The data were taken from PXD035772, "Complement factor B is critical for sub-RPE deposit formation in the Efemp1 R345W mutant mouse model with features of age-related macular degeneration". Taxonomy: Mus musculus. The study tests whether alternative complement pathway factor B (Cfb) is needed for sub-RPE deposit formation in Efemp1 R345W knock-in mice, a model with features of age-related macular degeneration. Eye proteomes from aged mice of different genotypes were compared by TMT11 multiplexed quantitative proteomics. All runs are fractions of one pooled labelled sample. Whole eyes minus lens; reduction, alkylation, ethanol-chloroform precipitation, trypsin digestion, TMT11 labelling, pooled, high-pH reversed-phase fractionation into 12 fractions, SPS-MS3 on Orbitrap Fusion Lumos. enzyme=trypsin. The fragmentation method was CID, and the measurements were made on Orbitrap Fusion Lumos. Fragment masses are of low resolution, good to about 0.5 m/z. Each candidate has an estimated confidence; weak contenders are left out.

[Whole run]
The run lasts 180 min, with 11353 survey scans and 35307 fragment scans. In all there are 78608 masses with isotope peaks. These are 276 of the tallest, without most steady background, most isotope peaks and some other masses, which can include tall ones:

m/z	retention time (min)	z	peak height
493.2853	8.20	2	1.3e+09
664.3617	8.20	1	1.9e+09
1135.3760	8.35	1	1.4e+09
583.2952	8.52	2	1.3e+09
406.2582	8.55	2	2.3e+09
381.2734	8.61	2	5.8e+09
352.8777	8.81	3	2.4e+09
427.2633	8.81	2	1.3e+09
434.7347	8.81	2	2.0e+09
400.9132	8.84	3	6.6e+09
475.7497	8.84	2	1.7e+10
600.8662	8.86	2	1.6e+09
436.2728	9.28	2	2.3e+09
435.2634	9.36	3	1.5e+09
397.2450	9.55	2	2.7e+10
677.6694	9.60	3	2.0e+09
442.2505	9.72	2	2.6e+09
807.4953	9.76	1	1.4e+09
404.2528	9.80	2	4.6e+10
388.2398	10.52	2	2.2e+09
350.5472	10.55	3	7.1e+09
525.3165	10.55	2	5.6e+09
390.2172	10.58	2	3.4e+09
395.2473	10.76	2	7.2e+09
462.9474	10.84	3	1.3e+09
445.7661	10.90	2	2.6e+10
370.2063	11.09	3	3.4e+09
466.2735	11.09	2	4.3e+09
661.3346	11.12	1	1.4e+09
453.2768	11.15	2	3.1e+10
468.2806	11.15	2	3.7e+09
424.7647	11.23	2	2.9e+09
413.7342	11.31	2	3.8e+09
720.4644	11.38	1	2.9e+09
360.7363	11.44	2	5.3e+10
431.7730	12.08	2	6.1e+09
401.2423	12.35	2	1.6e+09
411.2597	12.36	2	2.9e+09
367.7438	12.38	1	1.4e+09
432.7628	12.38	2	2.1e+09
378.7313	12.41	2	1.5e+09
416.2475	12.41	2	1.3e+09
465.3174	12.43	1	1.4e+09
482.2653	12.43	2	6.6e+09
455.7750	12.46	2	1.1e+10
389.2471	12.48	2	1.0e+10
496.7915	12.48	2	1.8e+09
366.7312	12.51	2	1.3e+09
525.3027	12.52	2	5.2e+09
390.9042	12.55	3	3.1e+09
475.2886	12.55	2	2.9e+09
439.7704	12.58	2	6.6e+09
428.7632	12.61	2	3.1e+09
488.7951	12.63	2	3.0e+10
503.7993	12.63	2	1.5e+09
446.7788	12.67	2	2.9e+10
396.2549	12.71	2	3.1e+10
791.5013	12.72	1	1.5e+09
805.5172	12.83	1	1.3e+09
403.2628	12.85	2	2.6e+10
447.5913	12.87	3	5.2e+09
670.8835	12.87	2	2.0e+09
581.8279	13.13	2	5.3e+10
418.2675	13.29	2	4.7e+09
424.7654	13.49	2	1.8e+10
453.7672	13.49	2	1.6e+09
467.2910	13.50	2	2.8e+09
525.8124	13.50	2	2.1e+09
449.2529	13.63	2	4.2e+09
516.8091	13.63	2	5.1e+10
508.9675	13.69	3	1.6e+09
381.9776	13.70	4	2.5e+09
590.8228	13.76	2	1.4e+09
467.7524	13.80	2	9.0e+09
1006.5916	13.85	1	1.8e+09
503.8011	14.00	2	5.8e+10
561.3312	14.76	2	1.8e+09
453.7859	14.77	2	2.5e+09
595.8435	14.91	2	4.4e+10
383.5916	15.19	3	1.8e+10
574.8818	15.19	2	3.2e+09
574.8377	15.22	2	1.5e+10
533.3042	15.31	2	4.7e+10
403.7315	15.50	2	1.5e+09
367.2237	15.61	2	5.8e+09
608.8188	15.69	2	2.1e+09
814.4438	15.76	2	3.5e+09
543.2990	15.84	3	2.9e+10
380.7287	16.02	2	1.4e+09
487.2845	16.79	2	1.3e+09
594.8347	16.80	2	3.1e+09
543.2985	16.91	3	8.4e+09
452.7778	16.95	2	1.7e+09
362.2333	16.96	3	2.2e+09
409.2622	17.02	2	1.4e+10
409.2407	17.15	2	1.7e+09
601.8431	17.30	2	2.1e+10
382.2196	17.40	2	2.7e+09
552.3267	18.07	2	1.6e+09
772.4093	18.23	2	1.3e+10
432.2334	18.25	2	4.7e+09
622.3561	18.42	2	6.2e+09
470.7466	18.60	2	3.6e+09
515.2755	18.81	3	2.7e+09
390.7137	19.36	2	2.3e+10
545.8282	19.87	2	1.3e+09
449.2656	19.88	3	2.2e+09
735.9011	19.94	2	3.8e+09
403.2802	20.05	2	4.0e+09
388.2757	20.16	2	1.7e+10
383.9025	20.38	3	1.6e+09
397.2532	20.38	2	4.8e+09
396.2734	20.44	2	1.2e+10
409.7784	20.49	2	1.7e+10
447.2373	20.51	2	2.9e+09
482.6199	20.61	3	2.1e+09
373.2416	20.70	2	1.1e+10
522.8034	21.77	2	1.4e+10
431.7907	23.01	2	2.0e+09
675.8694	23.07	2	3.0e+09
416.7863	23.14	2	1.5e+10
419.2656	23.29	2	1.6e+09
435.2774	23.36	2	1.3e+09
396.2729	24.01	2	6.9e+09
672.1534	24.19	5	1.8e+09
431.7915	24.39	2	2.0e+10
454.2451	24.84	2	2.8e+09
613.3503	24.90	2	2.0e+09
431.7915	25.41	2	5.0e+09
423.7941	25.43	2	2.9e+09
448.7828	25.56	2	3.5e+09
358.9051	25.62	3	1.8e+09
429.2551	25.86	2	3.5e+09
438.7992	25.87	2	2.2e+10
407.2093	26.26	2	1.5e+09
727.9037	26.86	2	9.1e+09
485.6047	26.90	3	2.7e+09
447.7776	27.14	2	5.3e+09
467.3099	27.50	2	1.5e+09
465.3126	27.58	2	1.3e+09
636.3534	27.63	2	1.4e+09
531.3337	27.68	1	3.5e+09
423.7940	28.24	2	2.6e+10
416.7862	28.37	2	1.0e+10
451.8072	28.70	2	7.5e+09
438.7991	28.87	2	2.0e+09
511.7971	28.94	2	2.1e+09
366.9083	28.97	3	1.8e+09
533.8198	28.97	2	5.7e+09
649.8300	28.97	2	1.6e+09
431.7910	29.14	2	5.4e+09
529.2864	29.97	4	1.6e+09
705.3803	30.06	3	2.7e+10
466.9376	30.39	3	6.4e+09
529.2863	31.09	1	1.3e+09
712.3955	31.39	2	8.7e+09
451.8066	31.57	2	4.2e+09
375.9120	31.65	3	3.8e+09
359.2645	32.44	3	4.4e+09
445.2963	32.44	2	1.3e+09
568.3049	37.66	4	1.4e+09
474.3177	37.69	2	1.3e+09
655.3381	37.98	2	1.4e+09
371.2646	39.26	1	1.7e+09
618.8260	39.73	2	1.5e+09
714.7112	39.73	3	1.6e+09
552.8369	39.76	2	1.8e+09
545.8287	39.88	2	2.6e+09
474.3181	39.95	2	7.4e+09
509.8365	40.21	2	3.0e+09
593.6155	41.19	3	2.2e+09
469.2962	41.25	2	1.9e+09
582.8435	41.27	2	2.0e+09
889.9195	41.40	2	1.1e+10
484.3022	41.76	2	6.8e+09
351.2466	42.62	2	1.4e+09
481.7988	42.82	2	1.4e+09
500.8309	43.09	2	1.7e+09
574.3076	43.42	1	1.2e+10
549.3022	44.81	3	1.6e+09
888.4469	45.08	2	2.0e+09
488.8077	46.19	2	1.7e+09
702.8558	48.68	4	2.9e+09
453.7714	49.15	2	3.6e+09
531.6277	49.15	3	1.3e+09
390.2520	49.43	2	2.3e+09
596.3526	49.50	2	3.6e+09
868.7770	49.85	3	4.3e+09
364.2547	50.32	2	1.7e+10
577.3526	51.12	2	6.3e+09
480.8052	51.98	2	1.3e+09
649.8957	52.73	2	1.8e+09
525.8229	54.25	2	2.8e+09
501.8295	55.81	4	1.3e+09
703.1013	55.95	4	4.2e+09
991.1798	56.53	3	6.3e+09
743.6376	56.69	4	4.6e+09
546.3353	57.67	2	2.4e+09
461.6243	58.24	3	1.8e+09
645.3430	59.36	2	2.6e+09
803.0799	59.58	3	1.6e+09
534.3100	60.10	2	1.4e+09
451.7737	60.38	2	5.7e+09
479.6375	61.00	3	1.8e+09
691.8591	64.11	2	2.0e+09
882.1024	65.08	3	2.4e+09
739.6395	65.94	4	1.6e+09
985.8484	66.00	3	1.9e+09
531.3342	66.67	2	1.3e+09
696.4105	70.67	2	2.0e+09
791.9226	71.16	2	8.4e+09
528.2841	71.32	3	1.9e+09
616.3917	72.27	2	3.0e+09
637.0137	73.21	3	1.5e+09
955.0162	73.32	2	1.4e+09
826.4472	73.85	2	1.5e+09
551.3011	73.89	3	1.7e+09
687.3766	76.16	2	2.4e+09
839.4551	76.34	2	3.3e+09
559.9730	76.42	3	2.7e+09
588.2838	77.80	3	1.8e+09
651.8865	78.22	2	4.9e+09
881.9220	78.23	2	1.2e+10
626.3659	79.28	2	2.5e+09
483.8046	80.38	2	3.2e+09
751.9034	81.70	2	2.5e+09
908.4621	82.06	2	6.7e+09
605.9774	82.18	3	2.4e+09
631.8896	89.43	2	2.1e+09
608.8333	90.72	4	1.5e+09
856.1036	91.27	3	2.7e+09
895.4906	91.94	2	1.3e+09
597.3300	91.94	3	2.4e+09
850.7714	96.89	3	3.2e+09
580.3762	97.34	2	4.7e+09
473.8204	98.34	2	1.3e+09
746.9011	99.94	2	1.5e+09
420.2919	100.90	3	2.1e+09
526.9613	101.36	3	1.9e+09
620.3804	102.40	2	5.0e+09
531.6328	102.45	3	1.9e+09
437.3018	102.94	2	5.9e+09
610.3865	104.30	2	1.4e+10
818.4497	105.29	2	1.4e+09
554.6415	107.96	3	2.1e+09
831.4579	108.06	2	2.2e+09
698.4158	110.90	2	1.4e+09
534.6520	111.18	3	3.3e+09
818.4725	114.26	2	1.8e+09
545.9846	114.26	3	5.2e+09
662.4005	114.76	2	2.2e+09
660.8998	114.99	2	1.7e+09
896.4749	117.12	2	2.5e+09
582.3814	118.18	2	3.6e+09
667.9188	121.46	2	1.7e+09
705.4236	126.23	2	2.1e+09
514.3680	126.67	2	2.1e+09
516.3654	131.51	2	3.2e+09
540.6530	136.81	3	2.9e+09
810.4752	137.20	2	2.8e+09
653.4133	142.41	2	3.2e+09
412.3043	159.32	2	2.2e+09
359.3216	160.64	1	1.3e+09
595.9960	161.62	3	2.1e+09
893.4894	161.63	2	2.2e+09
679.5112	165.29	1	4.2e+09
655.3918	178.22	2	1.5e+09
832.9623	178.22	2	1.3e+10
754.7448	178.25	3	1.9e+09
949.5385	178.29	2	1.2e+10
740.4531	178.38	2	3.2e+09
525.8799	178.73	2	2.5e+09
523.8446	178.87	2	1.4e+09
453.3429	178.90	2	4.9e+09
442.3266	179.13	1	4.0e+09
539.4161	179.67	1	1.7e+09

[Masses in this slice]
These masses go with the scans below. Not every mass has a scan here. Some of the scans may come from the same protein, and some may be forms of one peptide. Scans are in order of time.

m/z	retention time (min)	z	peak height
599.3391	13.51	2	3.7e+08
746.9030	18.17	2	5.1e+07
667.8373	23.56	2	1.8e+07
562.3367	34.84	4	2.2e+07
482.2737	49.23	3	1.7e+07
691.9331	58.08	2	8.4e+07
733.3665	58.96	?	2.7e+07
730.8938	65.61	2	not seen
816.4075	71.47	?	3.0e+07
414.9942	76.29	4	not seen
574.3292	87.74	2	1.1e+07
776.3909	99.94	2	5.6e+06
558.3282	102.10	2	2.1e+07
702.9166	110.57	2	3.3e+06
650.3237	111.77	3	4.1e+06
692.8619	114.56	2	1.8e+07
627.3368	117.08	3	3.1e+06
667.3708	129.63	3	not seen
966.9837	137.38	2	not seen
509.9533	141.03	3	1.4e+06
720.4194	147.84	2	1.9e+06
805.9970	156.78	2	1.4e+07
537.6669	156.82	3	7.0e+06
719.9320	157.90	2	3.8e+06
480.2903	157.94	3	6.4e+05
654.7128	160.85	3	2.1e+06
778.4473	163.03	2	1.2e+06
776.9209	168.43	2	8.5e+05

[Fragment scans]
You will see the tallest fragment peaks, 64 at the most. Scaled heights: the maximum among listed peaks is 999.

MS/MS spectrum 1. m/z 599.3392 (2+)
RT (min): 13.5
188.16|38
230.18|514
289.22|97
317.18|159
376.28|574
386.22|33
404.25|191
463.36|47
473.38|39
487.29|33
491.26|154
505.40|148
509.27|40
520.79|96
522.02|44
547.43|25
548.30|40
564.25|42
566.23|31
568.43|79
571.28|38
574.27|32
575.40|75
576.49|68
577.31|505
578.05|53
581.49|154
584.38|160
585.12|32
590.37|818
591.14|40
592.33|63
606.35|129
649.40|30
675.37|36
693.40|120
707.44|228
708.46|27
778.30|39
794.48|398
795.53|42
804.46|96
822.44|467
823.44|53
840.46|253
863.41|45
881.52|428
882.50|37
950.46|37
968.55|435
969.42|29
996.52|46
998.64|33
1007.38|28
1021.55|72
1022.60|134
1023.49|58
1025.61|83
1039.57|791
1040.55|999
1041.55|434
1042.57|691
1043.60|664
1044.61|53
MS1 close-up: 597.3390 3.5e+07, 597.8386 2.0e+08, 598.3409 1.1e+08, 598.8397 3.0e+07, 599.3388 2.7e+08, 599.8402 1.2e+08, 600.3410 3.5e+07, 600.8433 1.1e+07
Peptide candidates: {"(+229.16)-SSSTTEK(+229.16)": "very high"}
From: Zinc finger protein 185 (Znf185, Q62394)
Annotation: 289.22 = a1, 317.18 = b1, 376.28 = y1 or a2, 386.22 = b2-18, 404.25 = b2, 463.36 = a3, 473.38 = b3-18, 487.29 = y2-18, 491.26 = b3, 505.40 = y2, 574.27 = b4-18, 590.37 = precursor-18^2, 592.33 = b4, 606.35 = y3, 675.37 = b5-18, 693.40 = b5, 707.44 = y4, 708.46 = y4 isotope, 794.48 = y5, 795.53 = y5 isotope, 804.46 = b6-18, 822.44 = b6, 823.44 = b6 isotope, 863.41 = y6-18, 881.52 = y6, 882.50 = y6 isotope

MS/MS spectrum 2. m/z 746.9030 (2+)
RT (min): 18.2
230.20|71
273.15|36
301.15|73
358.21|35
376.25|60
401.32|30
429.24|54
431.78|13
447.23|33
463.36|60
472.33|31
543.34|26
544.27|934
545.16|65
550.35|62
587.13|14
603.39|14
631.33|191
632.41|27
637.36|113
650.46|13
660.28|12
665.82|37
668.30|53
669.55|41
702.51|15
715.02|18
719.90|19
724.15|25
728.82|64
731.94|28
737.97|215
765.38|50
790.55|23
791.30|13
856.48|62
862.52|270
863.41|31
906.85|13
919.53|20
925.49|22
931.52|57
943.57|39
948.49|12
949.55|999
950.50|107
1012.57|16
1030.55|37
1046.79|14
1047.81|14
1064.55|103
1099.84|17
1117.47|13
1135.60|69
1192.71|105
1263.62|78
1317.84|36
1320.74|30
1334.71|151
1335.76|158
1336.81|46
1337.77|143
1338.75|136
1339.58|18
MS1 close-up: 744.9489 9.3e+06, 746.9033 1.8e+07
Peptide candidates: {"(+229.16)-AGADSPQSSSK(+229.16)": "very high"}
From: Isoleucine--tRNA ligase, mitochondrial (Iars2, Q8BIJ6)
Annotation: 273.15 = a1, 301.15 = b1, 358.21 = b2, 376.25 = y1, 401.32 = a3, 429.24 = b3, 463.36 = y2, 544.27 = b4, 545.16 = b4 isotope, 550.35 = y3, 631.33 = b5, 632.41 = b5 isotope, 637.36 = y4, 737.97 = precursor-18^2, 765.38 = y5, 856.48 = b7, 862.52 = y6, 863.41 = y6 isotope, 925.49 = b8-18, 931.52 = y7-18, 943.57 = b8, 949.55 = y7, 950.50 = y7 isotope, 1030.55 = b9, 1064.55 = y8, 1135.60 = y9, 1192.71 = y10

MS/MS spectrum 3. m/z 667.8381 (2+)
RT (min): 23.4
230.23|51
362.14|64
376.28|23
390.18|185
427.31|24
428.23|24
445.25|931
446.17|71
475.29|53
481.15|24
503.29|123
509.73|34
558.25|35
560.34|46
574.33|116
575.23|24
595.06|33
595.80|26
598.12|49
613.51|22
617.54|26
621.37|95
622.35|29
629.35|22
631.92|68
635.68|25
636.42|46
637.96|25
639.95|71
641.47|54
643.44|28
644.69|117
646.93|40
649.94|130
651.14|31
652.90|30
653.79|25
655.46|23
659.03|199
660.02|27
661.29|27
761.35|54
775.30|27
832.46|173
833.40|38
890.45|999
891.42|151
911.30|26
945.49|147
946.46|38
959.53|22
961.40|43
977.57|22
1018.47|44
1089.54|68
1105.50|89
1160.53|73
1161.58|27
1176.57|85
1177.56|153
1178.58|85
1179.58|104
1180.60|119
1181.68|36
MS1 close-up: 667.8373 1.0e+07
Peptide candidates: {"(+229.16)-C(+57.02)IASNDAGAAR": "very high"}
From: Junctional adhesion molecule C (Jam3, Q9D8B7)
Annotation: 362.14 = a1, 390.18 = b1, 428.23 = y5-17, 445.25 = y5, 446.17 = y5 isotope, 475.29 = a2, 503.29 = b2, 560.34 = y6, 574.33 = b3, 575.23 = b3 isotope, 643.44 = b4-18, 659.03 = precursor-18^2, 661.29 = b4, 761.35 = y8, 775.30 = b5, 832.46 = y9, 833.40 = y9 isotope, 890.45 = b6, 891.42 = b6 isotope, 945.49 = y10, 946.46 = y10 isotope, 961.40 = b7, 1018.47 = b8, 1089.54 = b9, 1160.53 = b10, 1161.58 = b10 isotope

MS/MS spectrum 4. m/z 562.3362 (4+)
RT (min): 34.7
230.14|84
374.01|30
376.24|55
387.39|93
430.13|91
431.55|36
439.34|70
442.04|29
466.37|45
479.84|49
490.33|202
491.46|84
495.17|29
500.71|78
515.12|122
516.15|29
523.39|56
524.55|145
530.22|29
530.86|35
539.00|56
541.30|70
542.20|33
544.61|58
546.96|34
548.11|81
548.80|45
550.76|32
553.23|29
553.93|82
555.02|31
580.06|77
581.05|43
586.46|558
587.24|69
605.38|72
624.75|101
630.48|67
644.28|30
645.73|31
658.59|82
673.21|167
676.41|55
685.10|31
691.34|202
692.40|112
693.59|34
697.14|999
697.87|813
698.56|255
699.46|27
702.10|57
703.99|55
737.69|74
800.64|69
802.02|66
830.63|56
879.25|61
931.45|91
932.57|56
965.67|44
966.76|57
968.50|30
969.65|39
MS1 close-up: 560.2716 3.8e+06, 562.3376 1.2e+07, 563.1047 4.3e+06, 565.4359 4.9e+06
Peptide candidates: {"(+229.16)-K(+229.16)GEANK(+229.16)PSAADNK(+229.16)": "very high"}
From: Microtubule-associated protein 6 (Map6, Q7TSJ2)
Annotation: 376.24 = y1, 387.39 = b3^2, 466.37 = y7^2, 490.33 = y2, 491.46 = y2 isotope, 524.55 = b9^3, 548.11 = b10^3 or y12-18^3, 553.93 = y12^3, 586.46 = b11^3, 605.38 = y3, 624.75 = b12^3, 658.59 = b6^2, 676.41 = y4, 697.87 = b7-18^2, 702.10 = y9^2, 802.02 = y11^2, 830.63 = y12^2, 931.45 = y7, 932.57 = y7 isotope

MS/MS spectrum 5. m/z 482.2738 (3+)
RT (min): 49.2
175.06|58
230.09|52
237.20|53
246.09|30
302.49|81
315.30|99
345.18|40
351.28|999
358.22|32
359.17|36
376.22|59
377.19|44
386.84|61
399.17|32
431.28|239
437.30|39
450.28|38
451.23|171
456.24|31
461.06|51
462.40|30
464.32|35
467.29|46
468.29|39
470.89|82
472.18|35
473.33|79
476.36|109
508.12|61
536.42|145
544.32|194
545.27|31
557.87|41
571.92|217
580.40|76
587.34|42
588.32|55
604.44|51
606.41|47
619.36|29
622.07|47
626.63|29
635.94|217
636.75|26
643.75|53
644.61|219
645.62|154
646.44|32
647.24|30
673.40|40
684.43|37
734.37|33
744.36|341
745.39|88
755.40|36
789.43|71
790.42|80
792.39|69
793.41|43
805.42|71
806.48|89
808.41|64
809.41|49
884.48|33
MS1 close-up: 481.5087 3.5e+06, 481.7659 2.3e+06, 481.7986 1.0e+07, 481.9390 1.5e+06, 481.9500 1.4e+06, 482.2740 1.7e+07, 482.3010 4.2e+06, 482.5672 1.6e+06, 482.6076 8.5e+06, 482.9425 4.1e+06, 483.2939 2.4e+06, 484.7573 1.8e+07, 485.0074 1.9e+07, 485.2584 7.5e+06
Peptide candidates: {"(+229.16)-SRLDAELGAQR": "very high"}
From: Synemin (Synm, Q70IV5)
Annotation: 175.06 = y1, 351.28 = b4^2, 431.28 = y4, 451.23 = b6^2, 473.33 = b2, 476.36 = precursor-18^3, 536.42 = b8^2, 544.32 = y5, 545.27 = y5 isotope, 571.92 = b9^2, 635.94 = b10^2, 673.40 = y6, 744.36 = y7, 745.39 = y7 isotope

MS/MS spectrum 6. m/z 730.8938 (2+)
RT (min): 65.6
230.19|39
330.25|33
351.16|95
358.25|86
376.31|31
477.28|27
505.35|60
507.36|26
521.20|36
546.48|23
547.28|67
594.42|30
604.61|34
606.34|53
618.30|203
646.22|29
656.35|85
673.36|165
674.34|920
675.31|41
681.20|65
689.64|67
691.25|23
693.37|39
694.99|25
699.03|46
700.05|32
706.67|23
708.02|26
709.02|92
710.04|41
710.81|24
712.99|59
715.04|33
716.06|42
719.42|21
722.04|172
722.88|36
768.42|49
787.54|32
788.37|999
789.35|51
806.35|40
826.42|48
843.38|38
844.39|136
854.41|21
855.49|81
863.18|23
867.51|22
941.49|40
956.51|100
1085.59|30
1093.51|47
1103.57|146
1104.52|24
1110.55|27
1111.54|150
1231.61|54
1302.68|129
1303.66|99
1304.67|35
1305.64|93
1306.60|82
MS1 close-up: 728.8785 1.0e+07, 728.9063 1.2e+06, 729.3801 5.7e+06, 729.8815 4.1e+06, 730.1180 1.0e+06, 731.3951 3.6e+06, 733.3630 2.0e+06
Peptide candidates: {"(+229.16)-QFTSSSSMK(+229.16)": "high"}
From: Keratin, type I cytoskeletal 14 (Krt14, Q61781) (or a close relative)
Annotation: 330.25 = a1, 358.25 = b1, 376.31 = y1, 477.28 = a2, 505.35 = b2, 507.36 = y2, 594.42 = y3, 606.34 = b3, 693.37 = b4, 722.04 = precursor-18^2, 768.42 = y5, 855.49 = y6, 867.51 = b6, 956.51 = y7, 1103.57 = y8, 1104.52 = y8 isotope

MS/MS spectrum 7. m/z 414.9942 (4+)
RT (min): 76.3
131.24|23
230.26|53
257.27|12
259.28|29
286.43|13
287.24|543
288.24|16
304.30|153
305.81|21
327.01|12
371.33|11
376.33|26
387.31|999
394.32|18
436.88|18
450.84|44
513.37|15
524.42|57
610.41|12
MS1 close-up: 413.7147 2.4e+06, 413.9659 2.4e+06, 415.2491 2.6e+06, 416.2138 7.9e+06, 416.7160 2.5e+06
Peptide candidates: {"(+229.16)-RDTANLFPHK(+229.16)": "high"}
From: Ceruloplasmin (Cp, Q61147)
Annotation: 305.81 = y3^2, 376.33 = y1, 450.84 = b6^2, 524.42 = b7^2

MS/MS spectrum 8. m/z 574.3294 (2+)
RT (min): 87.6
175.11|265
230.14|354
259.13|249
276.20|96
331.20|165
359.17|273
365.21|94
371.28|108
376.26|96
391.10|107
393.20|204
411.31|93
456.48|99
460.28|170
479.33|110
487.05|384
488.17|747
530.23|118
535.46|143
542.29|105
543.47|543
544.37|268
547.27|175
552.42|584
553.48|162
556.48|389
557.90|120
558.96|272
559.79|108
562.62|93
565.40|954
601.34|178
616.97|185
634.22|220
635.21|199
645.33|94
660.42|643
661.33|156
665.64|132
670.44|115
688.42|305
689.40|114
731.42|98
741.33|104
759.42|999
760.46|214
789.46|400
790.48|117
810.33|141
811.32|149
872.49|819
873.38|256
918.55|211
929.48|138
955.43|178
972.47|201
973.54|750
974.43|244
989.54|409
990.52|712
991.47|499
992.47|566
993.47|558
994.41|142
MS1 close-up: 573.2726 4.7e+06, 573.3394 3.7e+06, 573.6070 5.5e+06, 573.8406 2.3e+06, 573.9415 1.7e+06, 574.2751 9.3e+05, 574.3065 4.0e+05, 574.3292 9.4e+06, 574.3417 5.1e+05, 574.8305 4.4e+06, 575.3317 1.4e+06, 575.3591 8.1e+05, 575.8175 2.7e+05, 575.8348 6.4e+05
Peptide candidates: {"(+229.16)-EELSALTR": "very high"}
From: Synemin (Synm, Q70IV5)
Annotation: 175.11 = y1, 259.13 = y2-17, 276.20 = y2, 331.20 = a1, 359.17 = b1, 371.28 = y3-18, 460.28 = y4 or a2, 488.17 = b2, 547.27 = y5, 565.40 = precursor-18^2, 601.34 = b3, 660.42 = y6, 661.33 = y6 isotope, 670.44 = b4-18, 688.42 = b4, 689.40 = b4 isotope, 731.42 = a5, 741.33 = b5-18, 759.42 = b5, 760.46 = b5 isotope, 789.46 = y7, 790.48 = y7 isotope, 872.49 = b6, 873.38 = b6 isotope, 955.43 = b7-18, 973.54 = b7, 974.43 = b7 isotope

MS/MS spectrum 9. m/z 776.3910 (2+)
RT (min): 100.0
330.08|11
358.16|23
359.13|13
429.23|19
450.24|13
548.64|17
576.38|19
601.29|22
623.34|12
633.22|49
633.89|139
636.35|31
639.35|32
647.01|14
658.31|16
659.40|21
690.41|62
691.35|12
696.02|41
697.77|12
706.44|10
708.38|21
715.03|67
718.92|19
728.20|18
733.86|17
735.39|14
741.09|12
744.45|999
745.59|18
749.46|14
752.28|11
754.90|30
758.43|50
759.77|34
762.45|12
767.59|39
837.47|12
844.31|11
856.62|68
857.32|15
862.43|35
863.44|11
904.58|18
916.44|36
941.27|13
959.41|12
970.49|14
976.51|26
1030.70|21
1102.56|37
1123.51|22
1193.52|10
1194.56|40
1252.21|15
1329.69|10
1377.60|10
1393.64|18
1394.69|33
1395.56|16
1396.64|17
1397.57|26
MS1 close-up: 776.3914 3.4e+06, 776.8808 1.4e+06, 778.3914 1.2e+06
Peptide candidates: {"(+229.16)-QAFNPEGEFQR": "high"}
From: Myotilin (Myot, Q9JIF9)
Annotation: 358.16 = b1, 636.35 = y5, 690.41 = b4, 691.35 = b4 isotope, 767.59 = precursor-18^2, 862.43 = y7, 863.44 = y7 isotope, 916.44 = b6, 976.51 = y8, 1102.56 = b8, 1123.51 = y9, 1194.56 = y10

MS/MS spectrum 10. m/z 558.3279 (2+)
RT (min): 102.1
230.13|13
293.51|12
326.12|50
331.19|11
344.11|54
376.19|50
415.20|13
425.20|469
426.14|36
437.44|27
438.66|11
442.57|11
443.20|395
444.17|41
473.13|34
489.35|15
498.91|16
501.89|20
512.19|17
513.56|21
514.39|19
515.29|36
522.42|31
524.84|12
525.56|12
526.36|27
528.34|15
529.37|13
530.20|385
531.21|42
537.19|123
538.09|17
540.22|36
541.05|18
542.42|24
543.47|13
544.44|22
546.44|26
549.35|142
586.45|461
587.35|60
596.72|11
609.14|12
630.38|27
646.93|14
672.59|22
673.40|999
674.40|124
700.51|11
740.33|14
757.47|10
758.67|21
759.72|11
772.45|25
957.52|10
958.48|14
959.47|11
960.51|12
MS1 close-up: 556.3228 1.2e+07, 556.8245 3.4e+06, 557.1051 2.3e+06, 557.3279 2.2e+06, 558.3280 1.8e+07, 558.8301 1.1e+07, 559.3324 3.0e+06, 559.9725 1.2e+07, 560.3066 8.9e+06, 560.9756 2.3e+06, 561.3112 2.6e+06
Peptide candidates: {"(+42.01)-AETVSPLK(+229.16)": "very high"}
From: Mitofusin-1 (Mfn1, Q811U4)
Annotation: 326.12 = b3-18, 344.11 = b3, 376.19 = y1, 425.20 = b4-18, 426.14 = b4-18 isotope, 437.44 = y6^2, 443.20 = b4, 444.17 = b4 isotope, 501.89 = y7^2, 530.20 = b5, 531.21 = b5 isotope, 549.35 = precursor-18^2, 586.45 = y3, 587.35 = y3 isotope, 673.40 = y4, 674.40 = y4 isotope, 772.45 = y5

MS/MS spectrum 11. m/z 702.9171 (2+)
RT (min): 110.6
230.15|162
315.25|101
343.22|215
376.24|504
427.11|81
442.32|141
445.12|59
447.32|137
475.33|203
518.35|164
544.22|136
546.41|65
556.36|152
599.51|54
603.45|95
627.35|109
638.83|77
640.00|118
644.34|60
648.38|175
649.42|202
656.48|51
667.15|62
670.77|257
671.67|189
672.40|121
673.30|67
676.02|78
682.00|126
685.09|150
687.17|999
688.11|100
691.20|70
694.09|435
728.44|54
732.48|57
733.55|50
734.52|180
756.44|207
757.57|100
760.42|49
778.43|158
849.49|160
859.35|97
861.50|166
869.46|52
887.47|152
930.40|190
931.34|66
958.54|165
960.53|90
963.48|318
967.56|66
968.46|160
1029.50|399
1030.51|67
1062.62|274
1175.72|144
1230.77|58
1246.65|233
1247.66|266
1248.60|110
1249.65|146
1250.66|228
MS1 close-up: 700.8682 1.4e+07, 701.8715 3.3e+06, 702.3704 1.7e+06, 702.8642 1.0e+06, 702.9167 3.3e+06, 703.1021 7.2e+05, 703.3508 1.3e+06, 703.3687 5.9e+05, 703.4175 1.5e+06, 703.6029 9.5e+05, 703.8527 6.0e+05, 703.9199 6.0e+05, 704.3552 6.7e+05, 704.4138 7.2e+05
Peptide candidates: {"(+229.16)-LVNAEMAAK(+229.16)": "very high"}
From: Epiplakin (Eppk1, Q8R0W0)
Annotation: 315.25 = a1, 343.22 = b1, 376.24 = y1, 442.32 = b2, 447.32 = y2, 518.35 = y3, 556.36 = b3, 627.35 = b4, 649.42 = y4, 694.09 = precursor-18^2, 728.44 = a5, 756.44 = b5, 757.57 = b5 isotope, 760.42 = y5-18, 778.43 = y5, 849.49 = y6, 869.46 = b6-18, 887.47 = b6, 958.54 = b7, 963.48 = y7, 1029.50 = b8, 1030.51 = b8 isotope, 1062.62 = y8

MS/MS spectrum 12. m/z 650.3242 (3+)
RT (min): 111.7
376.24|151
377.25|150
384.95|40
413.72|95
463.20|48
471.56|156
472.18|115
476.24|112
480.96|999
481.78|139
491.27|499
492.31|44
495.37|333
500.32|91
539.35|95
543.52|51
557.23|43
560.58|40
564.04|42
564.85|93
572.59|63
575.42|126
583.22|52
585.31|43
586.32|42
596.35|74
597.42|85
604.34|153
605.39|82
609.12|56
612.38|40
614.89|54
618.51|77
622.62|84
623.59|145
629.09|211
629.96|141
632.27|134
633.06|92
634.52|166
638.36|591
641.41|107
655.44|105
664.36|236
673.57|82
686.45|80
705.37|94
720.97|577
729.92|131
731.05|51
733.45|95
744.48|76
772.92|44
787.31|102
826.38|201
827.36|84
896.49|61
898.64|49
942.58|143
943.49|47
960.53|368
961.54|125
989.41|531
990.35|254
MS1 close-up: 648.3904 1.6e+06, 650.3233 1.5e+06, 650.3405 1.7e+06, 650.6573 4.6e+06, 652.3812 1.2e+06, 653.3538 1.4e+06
Peptide candidates: {"(+229.16)-MTC(+57.02)M(+15.99)GYPGTTLDK(+229.16)": "low", "(+229.16)-M(+15.99)TC(+57.02)MGYPGTTLDK(+229.16)": "low"}
The site of the modification is ambiguous.
From: Alpha-N-acetylgalactosaminidase (Naga, Q9QWR8)
Annotation, taking the likeliest candidate: 376.24 = y1, 480.96 = y7^2, 491.27 = y2, 492.31 = y2 isotope, 495.37 = b6^2, 604.34 = y3, 664.36 = y10^2 or b10-18^2, 673.57 = b10^2, 705.37 = y4, 720.97 = b11-18^2, 729.92 = b11^2, 744.48 = y11^2, 787.31 = b12^2, 826.38 = b5, 827.36 = b5 isotope, 960.53 = y7, 961.54 = y7 isotope, 989.41 = b6, 990.35 = b6 isotope

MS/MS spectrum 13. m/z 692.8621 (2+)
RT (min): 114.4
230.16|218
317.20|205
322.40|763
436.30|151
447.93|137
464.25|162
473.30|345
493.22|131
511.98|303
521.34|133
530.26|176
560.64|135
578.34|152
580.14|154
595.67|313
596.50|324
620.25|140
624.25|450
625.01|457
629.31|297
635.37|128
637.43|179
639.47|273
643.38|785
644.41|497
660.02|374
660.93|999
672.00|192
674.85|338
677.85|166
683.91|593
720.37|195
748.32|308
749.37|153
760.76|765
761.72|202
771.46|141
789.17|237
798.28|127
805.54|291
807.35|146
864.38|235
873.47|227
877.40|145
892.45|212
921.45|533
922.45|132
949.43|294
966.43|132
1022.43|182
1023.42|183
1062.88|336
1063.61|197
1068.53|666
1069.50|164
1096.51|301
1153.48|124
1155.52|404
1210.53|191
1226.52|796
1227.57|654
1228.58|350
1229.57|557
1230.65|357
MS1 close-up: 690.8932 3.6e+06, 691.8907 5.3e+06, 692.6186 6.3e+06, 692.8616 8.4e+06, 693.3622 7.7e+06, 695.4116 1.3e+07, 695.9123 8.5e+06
Peptide candidates: {"(+229.16)-SFGGGLGSGFGGR": "very high"}
From: Keratin, type I cytoskeletal 14 (Krt14, Q61781) (or a close relative)
Annotation: 317.20 = b1, 436.30 = y4 or a2, 464.25 = b2, 493.22 = y5 or a3, 521.34 = b3, 578.34 = b4, 580.14 = y6, 620.25 = y7-17, 635.37 = b5, 637.43 = y7, 683.91 = precursor-18^2, 748.32 = b6, 749.37 = b6 isotope, 805.54 = b7, 807.35 = y9, 864.38 = y10, 892.45 = b8, 921.45 = y11, 922.45 = y11 isotope, 949.43 = b9, 1068.53 = y12, 1069.50 = y12 isotope, 1096.51 = b10, 1153.48 = b11, 1210.53 = b12

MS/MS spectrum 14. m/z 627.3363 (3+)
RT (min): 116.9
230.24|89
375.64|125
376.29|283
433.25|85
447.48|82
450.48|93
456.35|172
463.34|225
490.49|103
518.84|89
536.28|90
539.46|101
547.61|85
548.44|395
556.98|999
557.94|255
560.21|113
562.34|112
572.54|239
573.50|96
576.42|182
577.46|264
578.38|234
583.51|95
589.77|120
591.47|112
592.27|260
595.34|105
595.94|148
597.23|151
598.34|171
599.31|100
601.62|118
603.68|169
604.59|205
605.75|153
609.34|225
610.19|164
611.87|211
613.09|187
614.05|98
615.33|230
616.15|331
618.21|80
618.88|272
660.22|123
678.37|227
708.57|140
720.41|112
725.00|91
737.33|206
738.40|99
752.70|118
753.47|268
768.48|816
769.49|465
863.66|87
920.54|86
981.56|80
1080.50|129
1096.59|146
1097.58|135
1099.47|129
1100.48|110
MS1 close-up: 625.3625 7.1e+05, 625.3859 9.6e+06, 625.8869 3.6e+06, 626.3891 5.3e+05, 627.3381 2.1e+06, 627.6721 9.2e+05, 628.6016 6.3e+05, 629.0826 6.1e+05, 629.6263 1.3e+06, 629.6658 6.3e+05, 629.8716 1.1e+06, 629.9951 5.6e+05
Peptide candidates: {"(+229.16)-ILPSQPDYC(+57.02)NSK(+229.16)": "very high"}
From: Myotilin (Myot, Q9JIF9)
Annotation: 376.29 = y1, 433.25 = b6^2, 456.35 = b2, 463.34 = y2, 556.98 = y7^2, 572.54 = b8^2, 577.46 = y3, 720.41 = y4-17, 737.33 = y4, 738.40 = y4 isotope, 768.48 = b5

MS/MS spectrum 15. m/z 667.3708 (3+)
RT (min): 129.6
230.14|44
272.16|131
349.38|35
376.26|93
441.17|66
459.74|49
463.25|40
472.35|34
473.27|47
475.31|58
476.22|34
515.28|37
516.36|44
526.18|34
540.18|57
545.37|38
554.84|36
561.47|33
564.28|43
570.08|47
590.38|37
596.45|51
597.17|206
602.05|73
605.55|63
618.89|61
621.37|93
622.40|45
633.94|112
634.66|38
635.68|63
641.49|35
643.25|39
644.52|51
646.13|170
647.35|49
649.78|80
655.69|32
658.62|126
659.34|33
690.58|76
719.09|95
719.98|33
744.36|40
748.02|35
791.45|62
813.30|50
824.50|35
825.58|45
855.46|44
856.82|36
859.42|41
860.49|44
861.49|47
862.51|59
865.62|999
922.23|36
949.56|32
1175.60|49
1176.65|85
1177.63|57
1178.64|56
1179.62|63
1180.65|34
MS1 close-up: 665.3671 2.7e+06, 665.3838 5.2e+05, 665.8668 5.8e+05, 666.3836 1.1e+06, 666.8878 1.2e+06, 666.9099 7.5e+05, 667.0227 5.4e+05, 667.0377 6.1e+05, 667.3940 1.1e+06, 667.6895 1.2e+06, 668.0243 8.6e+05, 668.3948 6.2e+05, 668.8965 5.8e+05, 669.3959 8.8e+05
Peptide candidates: {"(+229.16)-DGASHLIQSAGLGGMK(+229.16)": "very high"}
From: Solute carrier family 12 member 7 (Slc12a7, Q9WVL3)
Annotation: 376.26 = y1, 473.27 = b3, 564.28 = y3, 597.17 = b10-17^2, 605.55 = b10^2, 621.37 = y4, 622.40 = y4 isotope, 633.94 = b11^2, 690.58 = b12^2, 719.09 = b13^2, 791.45 = y6, 862.51 = y7, 949.56 = y8

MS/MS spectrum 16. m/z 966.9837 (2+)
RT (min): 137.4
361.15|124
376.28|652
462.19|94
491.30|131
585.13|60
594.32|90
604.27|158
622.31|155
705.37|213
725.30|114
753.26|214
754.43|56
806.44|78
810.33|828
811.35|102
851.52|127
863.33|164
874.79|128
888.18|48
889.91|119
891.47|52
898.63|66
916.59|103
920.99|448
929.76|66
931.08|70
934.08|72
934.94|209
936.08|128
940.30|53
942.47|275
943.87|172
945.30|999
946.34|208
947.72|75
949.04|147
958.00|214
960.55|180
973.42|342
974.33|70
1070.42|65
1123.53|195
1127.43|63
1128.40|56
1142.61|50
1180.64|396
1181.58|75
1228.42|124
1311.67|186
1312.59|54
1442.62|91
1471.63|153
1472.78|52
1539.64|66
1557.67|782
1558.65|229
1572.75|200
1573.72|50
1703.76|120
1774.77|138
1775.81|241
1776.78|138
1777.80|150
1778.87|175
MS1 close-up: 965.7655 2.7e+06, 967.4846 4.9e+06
Peptide candidates: {"(+229.16)-MTC(+57.02)MGYPGTTLDK(+229.16)": "very high"}
From: Alpha-N-acetylgalactosaminidase (Naga, Q9QWR8)
Annotation: 361.15 = b1, 376.28 = y1, 462.19 = b2, 491.30 = y2, 594.32 = a3, 604.27 = b3-18 or y3, 622.31 = b3, 705.37 = y4, 725.30 = a4, 753.26 = b4, 754.43 = b4 isotope, 806.44 = y5, 810.33 = b5, 811.35 = b5 isotope, 942.47 = y7-18, 958.00 = precursor-18^2, 960.55 = y7, 973.42 = b6, 974.33 = b6 isotope, 1070.42 = b7, 1123.53 = y8, 1127.43 = b8, 1128.40 = b8 isotope, 1180.64 = y9, 1181.58 = y9 isotope, 1228.42 = b9, 1311.67 = y10, 1312.59 = y10 isotope, 1442.62 = b11, 1471.63 = y11, 1472.78 = y11 isotope, 1539.64 = b12-18, 1557.67 = b12, 1558.65 = b12 isotope, 1572.75 = y12, 1573.72 = y12 isotope

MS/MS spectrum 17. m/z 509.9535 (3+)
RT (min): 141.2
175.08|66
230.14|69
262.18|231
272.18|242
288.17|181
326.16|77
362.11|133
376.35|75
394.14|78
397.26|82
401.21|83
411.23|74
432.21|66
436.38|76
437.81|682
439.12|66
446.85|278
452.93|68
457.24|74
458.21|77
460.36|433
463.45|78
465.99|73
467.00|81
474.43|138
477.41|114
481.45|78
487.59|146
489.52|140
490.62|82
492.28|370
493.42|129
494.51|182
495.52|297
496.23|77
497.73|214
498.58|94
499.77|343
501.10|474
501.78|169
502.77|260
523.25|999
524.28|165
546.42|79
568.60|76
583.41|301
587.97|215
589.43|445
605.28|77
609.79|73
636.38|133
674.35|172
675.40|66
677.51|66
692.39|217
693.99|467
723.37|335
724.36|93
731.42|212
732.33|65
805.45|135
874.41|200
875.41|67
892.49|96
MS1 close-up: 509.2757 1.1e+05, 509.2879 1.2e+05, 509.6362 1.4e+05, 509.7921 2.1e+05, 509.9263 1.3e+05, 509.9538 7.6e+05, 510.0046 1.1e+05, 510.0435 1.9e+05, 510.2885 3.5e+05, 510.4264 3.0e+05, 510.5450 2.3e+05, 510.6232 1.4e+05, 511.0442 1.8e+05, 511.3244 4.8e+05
Peptide candidates: {"(+229.16)-VEFSISLPNHR": "very high"}
From: Interphotoreceptor matrix proteoglycan 1 (Impg1, Q8R1W8)
Annotation: 175.08 = y1, 262.18 = y4^2, 362.11 = y6^2, 437.81 = b6-18^2, 446.85 = b6^2, 458.21 = b2, 494.51 = b7-18^2, 523.25 = y4, 524.28 = y4 isotope, 605.28 = b3, 636.38 = y5, 674.35 = b4-18, 675.40 = b4-18 isotope, 677.51 = b10^2, 692.39 = b4, 723.37 = y6, 724.36 = y6 isotope, 805.45 = b5, 892.49 = b6

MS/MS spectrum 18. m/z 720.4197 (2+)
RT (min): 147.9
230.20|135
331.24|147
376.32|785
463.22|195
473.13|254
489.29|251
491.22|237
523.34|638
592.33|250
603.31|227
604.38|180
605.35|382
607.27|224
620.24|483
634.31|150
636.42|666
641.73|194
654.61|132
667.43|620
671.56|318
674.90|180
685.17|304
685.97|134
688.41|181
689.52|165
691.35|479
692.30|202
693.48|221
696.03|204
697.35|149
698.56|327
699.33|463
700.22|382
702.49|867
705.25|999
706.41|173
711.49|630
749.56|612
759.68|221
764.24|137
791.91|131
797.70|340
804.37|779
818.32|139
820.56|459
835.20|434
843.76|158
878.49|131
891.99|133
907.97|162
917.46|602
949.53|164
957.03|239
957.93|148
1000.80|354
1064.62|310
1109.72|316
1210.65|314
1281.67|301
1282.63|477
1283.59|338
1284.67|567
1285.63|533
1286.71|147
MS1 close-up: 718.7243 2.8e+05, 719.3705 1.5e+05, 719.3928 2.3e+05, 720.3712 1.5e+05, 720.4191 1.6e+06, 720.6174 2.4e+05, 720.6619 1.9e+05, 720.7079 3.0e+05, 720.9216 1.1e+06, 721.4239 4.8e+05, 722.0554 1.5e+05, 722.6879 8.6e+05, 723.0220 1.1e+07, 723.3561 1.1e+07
Peptide candidates: {"(+229.16)-TC(+57.02)EALLFK(+229.16)": "very high"}
From: Plasmalemma vesicle-associated protein (Plvap, Q91VC4)
Annotation: 331.24 = b1, 376.32 = y1, 463.22 = a2, 491.22 = b2, 523.34 = y2, 592.33 = a3, 603.31 = b3-17, 620.24 = b3, 636.42 = y3, 691.35 = b4, 692.30 = b4 isotope, 711.49 = precursor-18^2, 749.56 = y4, 804.37 = b5, 820.56 = y5, 917.46 = b6, 949.53 = y6, 1064.62 = b7, 1109.72 = y7

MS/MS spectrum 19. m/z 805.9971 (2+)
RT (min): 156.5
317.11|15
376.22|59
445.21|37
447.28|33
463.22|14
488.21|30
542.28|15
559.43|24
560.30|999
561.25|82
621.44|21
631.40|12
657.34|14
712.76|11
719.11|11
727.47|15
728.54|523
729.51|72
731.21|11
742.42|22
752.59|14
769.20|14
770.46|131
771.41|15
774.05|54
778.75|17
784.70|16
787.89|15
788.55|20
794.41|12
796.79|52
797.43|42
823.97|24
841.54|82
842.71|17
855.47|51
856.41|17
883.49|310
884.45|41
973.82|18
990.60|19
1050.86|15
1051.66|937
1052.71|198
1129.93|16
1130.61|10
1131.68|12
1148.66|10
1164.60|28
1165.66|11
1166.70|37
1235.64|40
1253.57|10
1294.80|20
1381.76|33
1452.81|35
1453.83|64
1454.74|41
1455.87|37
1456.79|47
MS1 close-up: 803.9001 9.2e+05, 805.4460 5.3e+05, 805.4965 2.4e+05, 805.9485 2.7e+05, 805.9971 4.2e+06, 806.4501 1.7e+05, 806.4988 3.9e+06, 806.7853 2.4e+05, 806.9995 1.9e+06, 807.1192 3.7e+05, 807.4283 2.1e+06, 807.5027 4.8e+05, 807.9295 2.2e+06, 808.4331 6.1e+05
Peptide candidates: {"(+229.16)-SQDPIIPALAK(+229.16)": "very high"}
From: Microtubule-associated protein 6 (Map6, Q7TSJ2)
Annotation: 376.22 = y1, 445.21 = b2, 447.28 = y2, 560.30 = b3 or y3, 631.40 = y4, 728.54 = y5, 729.51 = y5 isotope, 742.42 = a5, 770.46 = b5, 771.41 = b5 isotope, 841.54 = y6, 842.71 = y6 isotope, 855.47 = a6, 883.49 = b6, 884.45 = b6 isotope, 1051.66 = y8, 1052.71 = y8 isotope, 1164.60 = b9, 1165.66 = b9 isotope, 1166.70 = y9, 1235.64 = b10

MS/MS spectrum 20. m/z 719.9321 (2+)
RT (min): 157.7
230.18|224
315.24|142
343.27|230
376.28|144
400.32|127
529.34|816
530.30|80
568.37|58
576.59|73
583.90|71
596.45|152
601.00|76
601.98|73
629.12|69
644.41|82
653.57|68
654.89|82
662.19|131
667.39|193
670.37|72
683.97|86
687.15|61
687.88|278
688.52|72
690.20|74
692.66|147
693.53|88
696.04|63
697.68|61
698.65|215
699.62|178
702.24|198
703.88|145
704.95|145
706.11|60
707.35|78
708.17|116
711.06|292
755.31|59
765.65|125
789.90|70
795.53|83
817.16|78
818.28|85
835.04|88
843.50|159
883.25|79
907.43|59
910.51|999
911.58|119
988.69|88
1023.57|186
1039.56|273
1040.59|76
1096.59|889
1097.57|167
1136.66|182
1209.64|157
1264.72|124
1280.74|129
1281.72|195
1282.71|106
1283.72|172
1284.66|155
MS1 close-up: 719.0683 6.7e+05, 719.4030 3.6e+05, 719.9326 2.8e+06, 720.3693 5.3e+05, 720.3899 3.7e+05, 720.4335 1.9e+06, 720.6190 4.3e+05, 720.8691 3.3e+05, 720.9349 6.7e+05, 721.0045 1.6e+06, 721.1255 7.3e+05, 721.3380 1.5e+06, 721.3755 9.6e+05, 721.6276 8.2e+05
Peptide candidates: {"(+229.16)-IGPVAQDLLQR": "very high"}
From: Ribosomal protein S6 kinase alpha-4 (Rps6ka4, Q9Z2B9)
Annotation: 315.24 = a1, 343.27 = b1, 400.32 = b2, 529.34 = y4, 530.30 = y4 isotope, 568.37 = a4, 596.45 = b4, 644.41 = y5, 667.39 = b5, 711.06 = precursor-18^2, 755.31 = y6-17, 795.53 = b6, 843.50 = y7, 910.51 = b7, 911.58 = b7 isotope, 1023.57 = b8, 1039.56 = y9, 1040.59 = y9 isotope, 1096.59 = y10, 1097.57 = y10 isotope, 1136.66 = b9, 1264.72 = b10

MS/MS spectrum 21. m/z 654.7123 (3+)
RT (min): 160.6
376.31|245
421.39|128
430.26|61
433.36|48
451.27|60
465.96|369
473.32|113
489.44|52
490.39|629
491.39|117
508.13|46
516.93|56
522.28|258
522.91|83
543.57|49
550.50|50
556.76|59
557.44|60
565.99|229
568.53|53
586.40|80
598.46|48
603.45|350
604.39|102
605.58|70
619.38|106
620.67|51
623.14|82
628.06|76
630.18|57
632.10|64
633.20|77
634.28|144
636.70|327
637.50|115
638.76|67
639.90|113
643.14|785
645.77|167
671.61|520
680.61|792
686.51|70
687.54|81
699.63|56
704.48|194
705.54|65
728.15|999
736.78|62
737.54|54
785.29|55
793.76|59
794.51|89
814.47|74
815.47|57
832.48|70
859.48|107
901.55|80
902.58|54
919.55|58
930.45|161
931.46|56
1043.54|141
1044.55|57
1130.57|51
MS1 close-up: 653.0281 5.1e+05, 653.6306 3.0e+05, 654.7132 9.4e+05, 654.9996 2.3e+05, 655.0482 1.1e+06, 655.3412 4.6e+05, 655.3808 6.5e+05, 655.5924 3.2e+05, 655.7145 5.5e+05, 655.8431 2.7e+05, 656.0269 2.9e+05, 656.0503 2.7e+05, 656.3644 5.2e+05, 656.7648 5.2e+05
Peptide candidates: {"(+229.16)-DNLTSVALSQTLNK(+229.16)": "very high"}
From: WD repeat-containing protein 19 (Wdr19, Q3UGF1)
Annotation: 376.31 = y1, 465.96 = b7^2, 473.32 = y2-17, 490.39 = y2, 491.39 = y2 isotope, 516.93 = y7^2, 522.28 = b8^2, 565.99 = b9^2, 586.40 = y3-17, 603.45 = y3, 604.39 = y3 isotope, 645.77 = y10^2, 671.61 = b11-18^2, 680.61 = b11^2, 686.51 = y4-18, 704.48 = y4, 705.54 = y4 isotope, 728.15 = b12-18^2, 832.48 = y5, 859.48 = b6, 901.55 = y6-18, 919.55 = y6, 930.45 = b7, 931.46 = b7 isotope, 1043.54 = b8, 1044.55 = b8 isotope, 1130.57 = b9

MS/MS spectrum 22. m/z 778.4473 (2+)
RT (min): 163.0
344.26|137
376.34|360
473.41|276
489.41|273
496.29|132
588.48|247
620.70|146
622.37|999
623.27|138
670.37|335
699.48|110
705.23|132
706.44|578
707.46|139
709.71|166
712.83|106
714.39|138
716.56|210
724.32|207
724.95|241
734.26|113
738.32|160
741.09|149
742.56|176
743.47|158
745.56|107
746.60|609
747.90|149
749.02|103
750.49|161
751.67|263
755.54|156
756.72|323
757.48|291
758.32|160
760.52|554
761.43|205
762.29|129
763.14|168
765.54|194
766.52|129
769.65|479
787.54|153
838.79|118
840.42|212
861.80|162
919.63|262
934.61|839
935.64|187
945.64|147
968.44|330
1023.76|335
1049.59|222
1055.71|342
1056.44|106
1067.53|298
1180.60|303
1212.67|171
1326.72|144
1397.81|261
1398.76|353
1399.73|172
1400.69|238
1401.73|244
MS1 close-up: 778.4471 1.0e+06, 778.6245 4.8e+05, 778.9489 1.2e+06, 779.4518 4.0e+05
Peptide candidates: {"(+229.16)-NYDFAQVLK(+229.16)": "very high"}
From: PAN2-PAN3 deadenylation complex catalytic subunit Pan2 (Pan2, Q8BGF7)
Annotation: 344.26 = b1, 376.34 = y1, 489.41 = y2, 588.48 = y3, 622.37 = b3, 623.27 = b3 isotope, 699.48 = y4-17, 716.56 = y4, 769.65 = precursor-18^2, 787.54 = y5, 840.42 = b5, 934.61 = y6, 935.64 = y6 isotope, 968.44 = b6, 1049.59 = y7 or b7-18, 1067.53 = b7, 1180.60 = b8, 1212.67 = y8

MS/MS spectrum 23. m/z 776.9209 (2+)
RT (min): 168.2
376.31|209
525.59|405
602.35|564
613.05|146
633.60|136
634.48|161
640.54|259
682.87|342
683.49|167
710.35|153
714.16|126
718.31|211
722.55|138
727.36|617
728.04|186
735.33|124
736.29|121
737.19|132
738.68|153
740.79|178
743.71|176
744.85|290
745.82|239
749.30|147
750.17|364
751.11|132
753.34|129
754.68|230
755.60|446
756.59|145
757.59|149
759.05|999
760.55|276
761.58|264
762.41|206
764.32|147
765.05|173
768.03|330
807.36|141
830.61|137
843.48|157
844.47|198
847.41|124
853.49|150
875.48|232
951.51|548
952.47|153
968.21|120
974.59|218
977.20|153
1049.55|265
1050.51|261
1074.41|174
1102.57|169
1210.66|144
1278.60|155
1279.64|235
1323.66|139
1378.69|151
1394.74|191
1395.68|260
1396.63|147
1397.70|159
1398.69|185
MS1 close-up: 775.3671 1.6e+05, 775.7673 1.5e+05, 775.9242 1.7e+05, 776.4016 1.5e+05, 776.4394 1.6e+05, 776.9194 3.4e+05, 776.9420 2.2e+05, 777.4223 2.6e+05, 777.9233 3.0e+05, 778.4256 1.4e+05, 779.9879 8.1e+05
Peptide candidates: {"(+229.16)-GSLDC(+57.02)LVQIYR": "very high"}
From: Mitochondrial basic amino acids transporter (Slc25a29, Q8BL03)
Annotation: 602.35 = b4, 768.03 = precursor-18^2, 875.48 = b6, 951.51 = y7, 952.47 = y7 isotope, 974.59 = b7, 1049.55 = y8-17, 1102.57 = b8, 1378.69 = b10

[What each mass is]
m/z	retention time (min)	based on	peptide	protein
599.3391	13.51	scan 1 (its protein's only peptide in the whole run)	(+229.16)-SSSTTEK(+229.16)	Znf185 (rests on one peptide)
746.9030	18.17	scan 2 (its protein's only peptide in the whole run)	(+229.16)-AGADSPQSSSK(+229.16)	Iars2 (rests on one peptide)
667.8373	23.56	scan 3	(+229.16)-C(+57.02)IASNDAGAAR	Jam3
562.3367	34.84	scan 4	(+229.16)-K(+229.16)GEANK(+229.16)PSAADNK(+229.16)	Map6
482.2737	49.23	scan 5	(+229.16)-SRLDAELGAQR	Synm
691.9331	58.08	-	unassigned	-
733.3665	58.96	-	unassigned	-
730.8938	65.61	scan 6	(+229.16)-QFTSSSSMK(+229.16)	Krt14 (or a close relative)
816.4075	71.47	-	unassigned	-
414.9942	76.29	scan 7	(+229.16)-RDTANLFPHK(+229.16)	Cp
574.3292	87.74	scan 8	(+229.16)-EELSALTR	Synm
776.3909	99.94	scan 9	(+229.16)-QAFNPEGEFQR	Myot
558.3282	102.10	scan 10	(+42.01)-AETVSPLK(+229.16)	Mfn1
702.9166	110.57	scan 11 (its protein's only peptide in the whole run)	(+229.16)-LVNAEMAAK(+229.16)	Eppk1 (rests on one peptide)
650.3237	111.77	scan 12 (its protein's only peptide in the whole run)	(+229.16)-MTC(+57.02)M(+15.99)GYPGTTLDK(+229.16) (site uncertain)	Naga (rests on one peptide)
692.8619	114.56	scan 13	(+229.16)-SFGGGLGSGFGGR	Krt14 (or a close relative)
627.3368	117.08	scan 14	(+229.16)-ILPSQPDYC(+57.02)NSK(+229.16)	Myot
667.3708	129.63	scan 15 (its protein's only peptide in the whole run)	(+229.16)-DGASHLIQSAGLGGMK(+229.16)	Slc12a7 (rests on one peptide)
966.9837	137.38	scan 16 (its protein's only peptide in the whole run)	(+229.16)-MTC(+57.02)MGYPGTTLDK(+229.16)	Naga (rests on one peptide)
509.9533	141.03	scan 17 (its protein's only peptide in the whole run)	(+229.16)-VEFSISLPNHR	Impg1 (rests on one peptide)
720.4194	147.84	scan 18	(+229.16)-TC(+57.02)EALLFK(+229.16)	Plvap
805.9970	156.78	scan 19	(+229.16)-SQDPIIPALAK(+229.16)	Map6
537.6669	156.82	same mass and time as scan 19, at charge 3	(+229.16)-SQDPIIPALAK(+229.16)	Map6
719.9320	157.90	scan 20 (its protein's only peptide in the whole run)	(+229.16)-IGPVAQDLLQR	Rps6ka4 (rests on one peptide)
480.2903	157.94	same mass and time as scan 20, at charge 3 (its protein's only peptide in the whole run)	(+229.16)-IGPVAQDLLQR	Rps6ka4 (rests on one peptide)
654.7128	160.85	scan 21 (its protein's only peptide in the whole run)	(+229.16)-DNLTSVALSQTLNK(+229.16)	Wdr19 (rests on one peptide)
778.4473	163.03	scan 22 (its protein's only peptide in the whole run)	(+229.16)-NYDFAQVLK(+229.16)	Pan2 (rests on one peptide)
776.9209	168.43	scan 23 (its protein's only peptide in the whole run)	(+229.16)-GSLDC(+57.02)LVQIYR	Slc25a29 (rests on one peptide)

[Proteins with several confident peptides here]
- Scans 4 and 19: 2 peptides of Microtubule-associated protein 6 (Map6, Q7TSJ2). These scans cover residues 470-482 and 808-818 of its 906 residues.
- Scans 5 and 8: 2 peptides of Synemin (Synm, Q70IV5). These scans cover residues 107-117 and 966-973 of its 1561 residues.
- Scans 6 and 13: 2 peptides of Keratin, type I cytoskeletal 14 (Krt14, Q61781). These scans cover residues 7-15 and 72-84 of its 484 residues. Each could also come from a close relative.
- Scans 9 and 14: 2 peptides of Myotilin (Myot, Q9JIF9). These scans cover residues 99-110 and 473-483 of its 496 residues.